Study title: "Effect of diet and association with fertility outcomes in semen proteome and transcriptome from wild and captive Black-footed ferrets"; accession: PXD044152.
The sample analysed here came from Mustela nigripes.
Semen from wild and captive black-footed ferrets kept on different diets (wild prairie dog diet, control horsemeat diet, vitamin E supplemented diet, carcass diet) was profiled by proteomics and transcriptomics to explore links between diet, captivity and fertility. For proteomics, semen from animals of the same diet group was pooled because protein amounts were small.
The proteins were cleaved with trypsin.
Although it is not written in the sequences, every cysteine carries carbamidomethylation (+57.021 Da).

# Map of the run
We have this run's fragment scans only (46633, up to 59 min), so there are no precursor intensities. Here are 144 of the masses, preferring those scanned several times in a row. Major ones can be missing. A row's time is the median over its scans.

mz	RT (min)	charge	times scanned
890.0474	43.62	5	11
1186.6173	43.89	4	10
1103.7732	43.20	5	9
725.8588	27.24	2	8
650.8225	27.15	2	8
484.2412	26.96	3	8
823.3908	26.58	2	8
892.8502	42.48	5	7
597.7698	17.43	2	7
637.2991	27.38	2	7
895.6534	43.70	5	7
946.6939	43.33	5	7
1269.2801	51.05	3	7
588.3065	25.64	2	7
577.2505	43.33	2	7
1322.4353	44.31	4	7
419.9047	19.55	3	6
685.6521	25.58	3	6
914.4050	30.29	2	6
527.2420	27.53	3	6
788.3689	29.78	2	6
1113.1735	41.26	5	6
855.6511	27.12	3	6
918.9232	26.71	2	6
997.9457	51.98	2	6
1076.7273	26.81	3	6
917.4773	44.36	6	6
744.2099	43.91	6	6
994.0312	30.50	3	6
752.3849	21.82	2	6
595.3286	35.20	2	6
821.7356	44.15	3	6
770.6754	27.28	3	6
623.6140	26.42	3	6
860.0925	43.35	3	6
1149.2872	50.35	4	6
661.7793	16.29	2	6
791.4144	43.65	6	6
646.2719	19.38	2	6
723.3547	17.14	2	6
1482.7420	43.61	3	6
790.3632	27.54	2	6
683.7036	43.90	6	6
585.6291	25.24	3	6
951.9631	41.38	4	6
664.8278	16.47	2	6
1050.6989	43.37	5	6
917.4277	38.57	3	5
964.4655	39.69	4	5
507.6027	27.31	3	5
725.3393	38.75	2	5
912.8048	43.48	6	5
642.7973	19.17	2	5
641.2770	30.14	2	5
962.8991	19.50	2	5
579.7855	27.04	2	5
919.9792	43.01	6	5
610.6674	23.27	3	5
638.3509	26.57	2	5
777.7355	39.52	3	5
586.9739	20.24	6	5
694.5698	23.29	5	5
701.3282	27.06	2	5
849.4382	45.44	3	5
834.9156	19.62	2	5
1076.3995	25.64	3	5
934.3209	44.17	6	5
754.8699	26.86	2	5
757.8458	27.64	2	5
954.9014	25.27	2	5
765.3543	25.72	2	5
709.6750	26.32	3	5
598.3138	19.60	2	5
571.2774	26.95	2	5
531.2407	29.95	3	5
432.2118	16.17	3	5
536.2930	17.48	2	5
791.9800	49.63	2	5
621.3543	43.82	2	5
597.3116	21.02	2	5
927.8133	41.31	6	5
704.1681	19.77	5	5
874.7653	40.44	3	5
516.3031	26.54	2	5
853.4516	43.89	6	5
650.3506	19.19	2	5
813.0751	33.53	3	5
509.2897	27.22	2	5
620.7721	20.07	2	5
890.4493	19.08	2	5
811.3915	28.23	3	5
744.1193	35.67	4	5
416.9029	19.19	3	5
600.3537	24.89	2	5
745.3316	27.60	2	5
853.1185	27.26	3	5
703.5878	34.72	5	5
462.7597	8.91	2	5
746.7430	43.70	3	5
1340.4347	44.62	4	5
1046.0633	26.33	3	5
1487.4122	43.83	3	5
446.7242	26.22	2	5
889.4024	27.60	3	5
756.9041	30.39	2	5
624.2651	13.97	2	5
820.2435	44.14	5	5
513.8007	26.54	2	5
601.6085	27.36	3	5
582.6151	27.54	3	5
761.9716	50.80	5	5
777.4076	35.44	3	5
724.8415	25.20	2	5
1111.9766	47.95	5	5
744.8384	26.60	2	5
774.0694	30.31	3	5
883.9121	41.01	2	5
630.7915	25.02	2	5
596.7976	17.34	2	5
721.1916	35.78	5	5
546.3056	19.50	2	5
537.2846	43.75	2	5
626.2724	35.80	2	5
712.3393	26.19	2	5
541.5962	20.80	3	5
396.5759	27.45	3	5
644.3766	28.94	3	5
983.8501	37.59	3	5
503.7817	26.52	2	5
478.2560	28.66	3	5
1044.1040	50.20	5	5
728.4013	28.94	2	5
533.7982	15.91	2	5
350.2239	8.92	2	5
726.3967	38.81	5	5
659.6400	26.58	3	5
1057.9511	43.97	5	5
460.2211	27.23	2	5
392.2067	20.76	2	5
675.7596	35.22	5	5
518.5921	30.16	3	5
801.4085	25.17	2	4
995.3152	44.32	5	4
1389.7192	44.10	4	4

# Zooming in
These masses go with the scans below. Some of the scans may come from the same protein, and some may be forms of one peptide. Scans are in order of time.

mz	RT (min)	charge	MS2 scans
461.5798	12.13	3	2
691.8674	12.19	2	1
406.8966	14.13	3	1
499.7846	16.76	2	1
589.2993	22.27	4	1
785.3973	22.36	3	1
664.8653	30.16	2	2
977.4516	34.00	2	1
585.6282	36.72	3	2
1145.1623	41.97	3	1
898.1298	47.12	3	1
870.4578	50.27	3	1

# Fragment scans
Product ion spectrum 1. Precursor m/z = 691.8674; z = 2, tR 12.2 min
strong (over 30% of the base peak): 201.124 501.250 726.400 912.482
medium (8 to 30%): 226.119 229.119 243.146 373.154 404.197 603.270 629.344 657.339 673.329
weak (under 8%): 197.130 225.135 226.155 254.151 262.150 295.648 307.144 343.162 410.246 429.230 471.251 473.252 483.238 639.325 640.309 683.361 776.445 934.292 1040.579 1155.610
Peptide: DINKWPKPPCK
Estimated confidence: 99%
Alternatives: nothing close
Protein: Serine protease inhibitor Kazal-type 13 (SPINK13, A0A8U0MDQ3, Mustela putorius)
Identified fragments: y4 at 501.250, y6 at 726.400, a2 at 201.124, y7 at 912.482, int NK at 243.146, b5 at 657.339, y5 at 629.344, y3 at 404.197, b2 at 229.119, b3 at 343.162, b5-H2O at 639.325, b5-NH3 at 640.309, y2 at 307.144, y8 at 1040.579, p-NH3²⁺ at 683.361, b4 at 471.251, int PK at 226.155, y4-H2O at 483.238

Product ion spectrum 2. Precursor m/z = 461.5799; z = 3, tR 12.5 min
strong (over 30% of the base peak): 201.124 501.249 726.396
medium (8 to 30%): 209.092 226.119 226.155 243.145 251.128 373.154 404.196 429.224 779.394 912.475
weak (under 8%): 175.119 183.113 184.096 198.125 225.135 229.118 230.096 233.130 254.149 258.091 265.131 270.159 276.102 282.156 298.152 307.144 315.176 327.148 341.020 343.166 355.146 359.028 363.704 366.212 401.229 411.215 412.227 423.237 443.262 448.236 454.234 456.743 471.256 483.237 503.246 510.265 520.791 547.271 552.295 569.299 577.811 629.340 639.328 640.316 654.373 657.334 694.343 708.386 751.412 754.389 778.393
The same neutral mass as scan 1, in a different charge state and at about the same time. Recurring here: scan 1's b4, b5, y2, y3, y4, y5, y6 and y7.
Peptide: DINKWPKPPCK
Estimated confidence: 99%
Alternatives: nothing close
Protein: Serine protease inhibitor Kazal-type 13 (SPINK13, A0A8U0MDQ3, Mustela putorius)
Identified fragments: a2 at 201.124, y4 at 501.249, y6 at 726.396, y3 at 404.196, int NKW at 429.224, int PK at 226.155, int NK at 243.145, y7 at 912.475, y4²⁺ at 251.128, b5 at 657.334, y2 at 307.144, y5 at 629.340, b2 at 229.118, y9²⁺ at 577.811, int PC at 258.091, y4-H2O at 483.237, y5²⁺ at 315.176, b5-H2O at 639.328, b4 at 471.256, int PPC at 355.146, y7²⁺ at 456.743, y9-NH3²⁺ at 569.299, a4 at 443.262, y10³⁺ at 423.237, int PC-CO at 230.096, b4-NH3 at 454.234, y8²⁺ at 520.791, b6 at 754.389, y6²⁺ at 363.704

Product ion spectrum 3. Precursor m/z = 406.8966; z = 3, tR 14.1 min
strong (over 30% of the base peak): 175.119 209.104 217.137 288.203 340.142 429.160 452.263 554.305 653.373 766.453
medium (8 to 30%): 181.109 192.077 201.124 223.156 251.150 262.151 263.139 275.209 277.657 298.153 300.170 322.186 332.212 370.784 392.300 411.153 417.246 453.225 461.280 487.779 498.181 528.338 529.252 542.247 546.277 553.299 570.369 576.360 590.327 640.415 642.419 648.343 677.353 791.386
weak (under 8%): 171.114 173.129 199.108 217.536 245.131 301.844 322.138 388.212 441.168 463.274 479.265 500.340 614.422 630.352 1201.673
Peptide: IMAHLVHELR
Estimated confidence: 99%
Alternatives: nothing close
Protein: 3-ketoacyl-CoA thiolase, mitochondrial isoform X1 (ACAA2, A0A8U0MRN1, Mustela putorius)
Identified fragments: y6 at 766.453, y5 at 653.373, y4 at 554.305, y7²⁺ at 452.263, y1 at 175.119, a2 at 217.137, y2 at 288.203, int AH at 209.104, int MAH at 340.142, int AHL at 322.186, int HL at 251.150, y9²⁺ at 553.299, y8²⁺ at 487.779, y3 at 417.246, int AH-CO at 181.109, int HL-CO at 223.156, y4²⁺ at 277.657, b3-H2O at 298.153, b4 at 453.225, b2 at 245.131, y7³⁺ at 301.844, y8-NH3²⁺ at 479.265

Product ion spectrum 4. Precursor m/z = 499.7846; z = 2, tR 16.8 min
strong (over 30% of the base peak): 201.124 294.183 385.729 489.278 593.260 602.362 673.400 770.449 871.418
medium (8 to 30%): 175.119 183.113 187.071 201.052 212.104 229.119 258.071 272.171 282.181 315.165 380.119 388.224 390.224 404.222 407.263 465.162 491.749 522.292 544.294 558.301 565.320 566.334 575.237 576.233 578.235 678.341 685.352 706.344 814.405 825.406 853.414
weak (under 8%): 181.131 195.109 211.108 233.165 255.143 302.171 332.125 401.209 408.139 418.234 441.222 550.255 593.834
Peptide: EVPALTVNR
Estimated confidence: 99%
Alternatives: nothing close
Protein: 3-ketoacyl-CoA thiolase, mitochondrial isoform X1 (ACAA2, A0A8U0MRN1, Mustela putorius)
Identified fragments: y5 at 602.362, y7 at 770.449, y6 at 673.400, y4 at 489.278, a2 at 201.124, y7²⁺ at 385.729, y1 at 175.119, int PAL at 282.181, b2 at 229.119, int TVN at 315.165, b2-H2O at 211.108

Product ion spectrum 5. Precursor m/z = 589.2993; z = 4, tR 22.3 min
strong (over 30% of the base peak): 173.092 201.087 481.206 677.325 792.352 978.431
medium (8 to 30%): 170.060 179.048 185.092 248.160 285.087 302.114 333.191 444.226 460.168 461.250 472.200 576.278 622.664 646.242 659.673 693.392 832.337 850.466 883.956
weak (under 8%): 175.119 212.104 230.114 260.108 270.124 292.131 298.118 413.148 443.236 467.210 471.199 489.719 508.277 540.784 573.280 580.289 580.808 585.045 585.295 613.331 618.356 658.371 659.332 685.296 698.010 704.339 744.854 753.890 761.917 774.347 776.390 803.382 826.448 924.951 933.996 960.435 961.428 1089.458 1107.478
Peptide: QTMQVDEHARPQTTLEQLTK
Estimated confidence: 90%
Alternatives: nothing close
Protein: 3-ketoacyl-CoA thiolase, mitochondrial isoform X1 (ACAA2, A0A8U0MRN1, Mustela putorius)
Identified fragments: y12²⁺ at 693.392, y2 at 248.160, y15²⁺ at 883.956, y16³⁺ at 622.664, b7 at 832.337, y13³⁺ at 508.277, p-NH3⁴⁺ at 585.045, b2 at 230.114, y14²⁺ at 826.448, p-NH3⁴⁺ isotope at 585.295, y13²⁺ at 761.917, b14-H2O²⁺ at 803.382, b4-H2O at 471.199, b6-H2O at 685.296, b2-H2O at 212.104, y5 at 618.356

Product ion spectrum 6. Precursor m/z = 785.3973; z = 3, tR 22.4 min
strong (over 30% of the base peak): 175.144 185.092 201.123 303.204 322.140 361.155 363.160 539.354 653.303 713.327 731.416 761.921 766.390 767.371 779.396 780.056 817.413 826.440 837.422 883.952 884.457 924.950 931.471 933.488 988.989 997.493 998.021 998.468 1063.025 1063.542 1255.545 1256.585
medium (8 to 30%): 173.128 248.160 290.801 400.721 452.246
Same neutral mass as scan 5, at another charge and at about the same time. Recurring here: that scan's y2, y13²⁺, y14²⁺ and y15²⁺.
Peptide: QTMQVDEHARPQTTLEQLTK
Estimated confidence: 90%
Alternatives: nothing close
Protein: 3-ketoacyl-CoA thiolase, mitochondrial isoform X1 (ACAA2, A0A8U0MRN1, Mustela putorius)
Identified fragments: y16²⁺ at 933.488, p-H2O³⁺ at 779.396, y15²⁺ isotope at 884.457, y15²⁺ at 883.952, y18²⁺ at 1063.025, y13²⁺ at 761.921, b3 at 361.155, y14²⁺ at 826.440, y2 at 248.160

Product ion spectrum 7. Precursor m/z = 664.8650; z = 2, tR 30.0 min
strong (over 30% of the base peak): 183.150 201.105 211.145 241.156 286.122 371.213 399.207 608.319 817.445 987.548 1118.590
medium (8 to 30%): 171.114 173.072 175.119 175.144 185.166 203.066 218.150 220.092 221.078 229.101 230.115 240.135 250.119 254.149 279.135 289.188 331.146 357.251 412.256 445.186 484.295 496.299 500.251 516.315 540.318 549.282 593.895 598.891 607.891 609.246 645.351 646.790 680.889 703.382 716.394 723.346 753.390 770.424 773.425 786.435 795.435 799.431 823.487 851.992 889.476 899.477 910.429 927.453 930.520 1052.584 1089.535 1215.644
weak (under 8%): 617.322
Peptide: LPMGITAENLAAK
Estimated confidence: 99%
Alternatives: nothing close
Protein: 3-ketoacyl-CoA thiolase, mitochondrial isoform X1 (ACAA2, A0A8U0MRN1, Mustela putorius)
Identified fragments: y8 at 817.445, y10 at 987.548, y11 at 1118.590, y12²⁺ at 608.319, int PM-CO at 201.105, a2 at 183.150, int PMG at 286.122, b2 at 211.145, b4 at 399.207, a4 at 371.213, int PM at 229.101, y7 at 716.394, y3 at 289.188, y5 at 516.315, y9 at 930.520, y2 at 218.150, y6 at 645.351, b9 at 927.453, int PMGIT at 500.251, y12 at 1215.644, int GI at 171.114, b9-NH3 at 910.429, y8-H2O at 799.431

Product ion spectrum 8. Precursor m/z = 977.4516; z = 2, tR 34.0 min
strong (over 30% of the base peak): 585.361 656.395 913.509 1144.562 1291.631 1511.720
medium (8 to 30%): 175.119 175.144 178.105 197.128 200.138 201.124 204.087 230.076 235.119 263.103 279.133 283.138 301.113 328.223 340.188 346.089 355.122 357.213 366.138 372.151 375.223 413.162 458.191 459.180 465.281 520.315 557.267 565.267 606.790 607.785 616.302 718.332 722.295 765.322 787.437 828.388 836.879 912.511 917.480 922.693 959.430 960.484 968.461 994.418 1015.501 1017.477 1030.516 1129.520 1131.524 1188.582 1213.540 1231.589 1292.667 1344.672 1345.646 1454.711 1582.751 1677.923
Peptide: AANDAGYFNNEMAPIEVK
Estimated confidence: 99%
Alternatives: nothing close
Protein: 3-ketoacyl-CoA thiolase, mitochondrial isoform X1 (ACAA2, A0A8U0MRN1, Mustela putorius)
Identified fragments: y5 at 585.361, y11 at 1291.631, y6 at 656.395, y10 at 1144.562, y13 at 1511.720, int PIE at 340.188, y7 at 787.437, int AND at 301.113, y9 at 1030.516, b4 at 372.151, y3-H2O at 357.213, y14 at 1582.751, y3 at 375.223, b4-NH3 at 355.122

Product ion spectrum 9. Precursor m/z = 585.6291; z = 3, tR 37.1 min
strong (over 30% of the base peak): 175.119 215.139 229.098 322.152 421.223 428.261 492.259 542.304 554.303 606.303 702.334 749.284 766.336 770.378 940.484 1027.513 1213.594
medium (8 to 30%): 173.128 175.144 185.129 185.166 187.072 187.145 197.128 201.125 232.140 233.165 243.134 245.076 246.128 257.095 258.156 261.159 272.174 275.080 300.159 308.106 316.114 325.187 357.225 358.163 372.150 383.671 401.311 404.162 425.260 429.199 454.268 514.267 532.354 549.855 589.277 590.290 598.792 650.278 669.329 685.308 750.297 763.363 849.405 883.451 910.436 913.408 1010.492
Peptide: LEDALWSGLTDEHIR
Estimated confidence: 99%
Alternatives: nothing close
Protein: 3-ketoacyl-CoA thiolase, mitochondrial isoform X1 (ACAA2, A0A8U0MRN1, Mustela putorius)
Identified fragments: y9 at 1027.513, a2 at 215.139, y1 at 175.119, y6 at 770.378, y8 at 940.484, y10 at 1213.594, y4 at 554.303, b2 at 243.134, y5 at 669.329, b3 at 358.163, y3 at 425.260, int EDA at 316.114, y7 at 883.451, y9²⁺ at 514.267, y10-NH3²⁺ at 598.792, y9-NH3 at 1010.492, b4 at 429.199

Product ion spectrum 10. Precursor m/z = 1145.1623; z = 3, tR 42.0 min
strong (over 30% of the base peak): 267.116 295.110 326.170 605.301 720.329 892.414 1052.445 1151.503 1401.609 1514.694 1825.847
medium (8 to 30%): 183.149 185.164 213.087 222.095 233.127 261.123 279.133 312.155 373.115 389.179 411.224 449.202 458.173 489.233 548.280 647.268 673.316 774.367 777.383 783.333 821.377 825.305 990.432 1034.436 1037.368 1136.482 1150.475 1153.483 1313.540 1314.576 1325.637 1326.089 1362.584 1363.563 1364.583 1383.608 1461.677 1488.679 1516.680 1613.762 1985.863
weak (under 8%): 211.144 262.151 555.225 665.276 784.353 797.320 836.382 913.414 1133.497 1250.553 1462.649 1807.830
Peptide: MYYPLDPSYTSECPDVISYVCATN[+0.9840]GHTYK with an M+1 precursor
Estimated confidence: 90%
Alternatives: nothing close
Protein: Serine protease inhibitor Kazal-type 13 (SPINK13, A0A8U0MDQ3, Mustela putorius)
Identified fragments: a2 at 267.116, b2 at 295.110, int PLD at 326.170, y12 at 1401.609, y9 at 1052.445, y10 at 1151.503, y5 at 605.301, y16 at 1825.847, y13 at 1514.694, y6 at 720.329, y8 at 892.414, int YPLD at 489.233, int DP at 213.087, y7 at 821.377, y11 at 1314.576, b3 at 458.173, int PDV at 312.155, int YP-CO at 233.127, int CPD at 373.115, int PLDPSY at 673.316, int PL-CO at 183.149, b6 at 783.333, int YP at 261.123, y3 at 411.224, y12-H2O at 1383.608, y9-H2O at 1034.436, y4 at 548.280, y14 at 1613.762, int PSYT at 449.202, y17 at 1985.863, int PSYTSE at 665.276, y16-H2O at 1807.830, y10-H2O at 1133.497, b4 at 555.225, int PL at 211.144, y16²⁺ at 913.414

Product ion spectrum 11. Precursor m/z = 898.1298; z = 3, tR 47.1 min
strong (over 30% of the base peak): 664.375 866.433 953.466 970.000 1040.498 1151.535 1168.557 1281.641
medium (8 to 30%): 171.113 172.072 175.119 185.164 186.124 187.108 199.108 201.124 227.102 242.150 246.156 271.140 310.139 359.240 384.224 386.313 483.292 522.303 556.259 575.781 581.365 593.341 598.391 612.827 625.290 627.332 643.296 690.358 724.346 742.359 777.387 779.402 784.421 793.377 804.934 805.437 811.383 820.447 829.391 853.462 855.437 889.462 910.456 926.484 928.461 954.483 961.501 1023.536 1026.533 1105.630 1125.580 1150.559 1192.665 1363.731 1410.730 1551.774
Peptide: VSPETIDSVIVGNVIQSSSDAAYLAR with an M+1 precursor
Estimated confidence: 98%
Alternatives: nothing close
Protein: 3-ketoacyl-CoA thiolase, mitochondrial isoform X1 (ACAA2, A0A8U0MRN1, Mustela putorius)
Identified fragments: y10 at 1040.498, y11 at 1168.557, y12 at 1281.641, y9 at 953.466, y8 at 866.433, y6 at 664.375, y11-NH3 at 1151.535, int VGN at 271.140, b7 at 742.359, y7 at 779.402, y1 at 175.119, int PETID at 556.259, y5 at 593.341, b9 at 928.461, y4 at 522.303, b9-H2O at 910.456, b7-H2O at 724.346, y2 at 246.156, int PE at 227.102, y3 at 359.240, y15 at 1551.774, int PETIDS at 643.296, b8-H2O at 811.383, y11-H2O²⁺ at 575.781, b10-H2O at 1023.536, int GN at 172.072, int IQ at 242.150, b6 at 627.332, int PE-CO at 199.108, int IVGN at 384.224, b2 at 187.108, b8 at 829.391

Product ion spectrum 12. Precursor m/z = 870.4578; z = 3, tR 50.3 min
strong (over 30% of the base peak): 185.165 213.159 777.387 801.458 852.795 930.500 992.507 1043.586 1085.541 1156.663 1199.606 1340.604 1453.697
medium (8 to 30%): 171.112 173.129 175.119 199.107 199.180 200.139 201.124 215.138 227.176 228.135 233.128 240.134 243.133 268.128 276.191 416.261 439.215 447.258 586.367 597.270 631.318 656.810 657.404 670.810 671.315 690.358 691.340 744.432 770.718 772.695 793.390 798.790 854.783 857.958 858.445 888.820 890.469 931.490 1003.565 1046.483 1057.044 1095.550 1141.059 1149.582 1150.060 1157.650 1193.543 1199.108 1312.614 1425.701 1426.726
Peptide: IVVQGEPGDEFFIILEGSAAVLQR with a sodium ion in place of a proton (+21.982 Da) (unlocalised)
Estimated confidence: 90%
Alternatives: nothing close
Protein: cAMP-dependent protein kinase type I-alpha regulatory subunit (PRKAR1A, M3YSY1, Mustela putorius)
Identified fragments: y18²⁺ at 992.507, y8 at 801.458, y9 at 930.500, y20²⁺ at 1085.541, b2 at 213.159, y10 at 1043.586, a2 at 185.165, y22²⁺ isotope at 1199.606, b12 at 1340.604, b13 at 1453.697, y11 at 1156.663, b11 at 1193.543, y21²⁺ at 1149.582, y21-NH3²⁺ at 1141.059, y22²⁺ at 1199.108, int VQ at 228.135, y7 at 744.432, y1 at 175.119, b10 at 1046.483, a12 at 1312.614, y5 at 586.367, a13 at 1425.701, int LE-CO at 215.138, y6 at 657.404, y15²⁺ at 857.958, int VQ-CO at 200.139, y3 at 416.261, int II-CO at 199.180, int II at 227.176, int AV at 171.112, int LE at 243.133, y19²⁺ at 1057.044

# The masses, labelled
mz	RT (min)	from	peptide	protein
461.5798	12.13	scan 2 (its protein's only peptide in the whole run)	DINKWPKPPCK	SPINK13 (rests on one peptide)
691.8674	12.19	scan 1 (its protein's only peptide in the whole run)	DINKWPKPPCK	SPINK13 (rests on one peptide)
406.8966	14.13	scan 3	IMAHLVHELR	ACAA2
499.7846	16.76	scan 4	EVPALTVNR	ACAA2
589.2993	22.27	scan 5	QTMQVDEHARPQTTLEQLTK	ACAA2
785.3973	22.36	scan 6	QTMQVDEHARPQTTLEQLTK	ACAA2
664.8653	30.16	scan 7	LPMGITAENLAAK	ACAA2
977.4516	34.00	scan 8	AANDAGYFNNEMAPIEVK	ACAA2
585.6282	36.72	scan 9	LEDALWSGLTDEHIR	ACAA2
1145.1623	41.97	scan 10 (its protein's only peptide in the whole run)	MYYPLDPSYTSECPDVISYVCATN[+0.9840]GHTYK with an M+1 precursor	SPINK13 (rests on one peptide)
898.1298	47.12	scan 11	VSPETIDSVIVGNVIQSSSDAAYLAR with an M+1 precursor	ACAA2
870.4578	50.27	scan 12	IVVQGEPGDEFFIILEGSAAVLQR, carrying a sodium ion in place of a proton (+21.982 Da) at an undetermined site	PRKAR1A

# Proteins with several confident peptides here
- Scans 1, 2 and 10: 2 peptides of Serine protease inhibitor Kazal-type 13 (SPINK13, A0A8U0MDQ3, Mustela putorius). These scans cover residues 30-69 of its 79 residues.
- Scans 3, 4, 5, 6, 7, 8, 9 and 11: 7 peptides of 3-ketoacyl-CoA thiolase, mitochondrial isoform X1 (ACAA2, A0A8U0MRN1, Mustela putorius). These scans cover residues 51-76, 87-95, 149-176, 197-214, 220-239 and 366-375 of its 402 residues.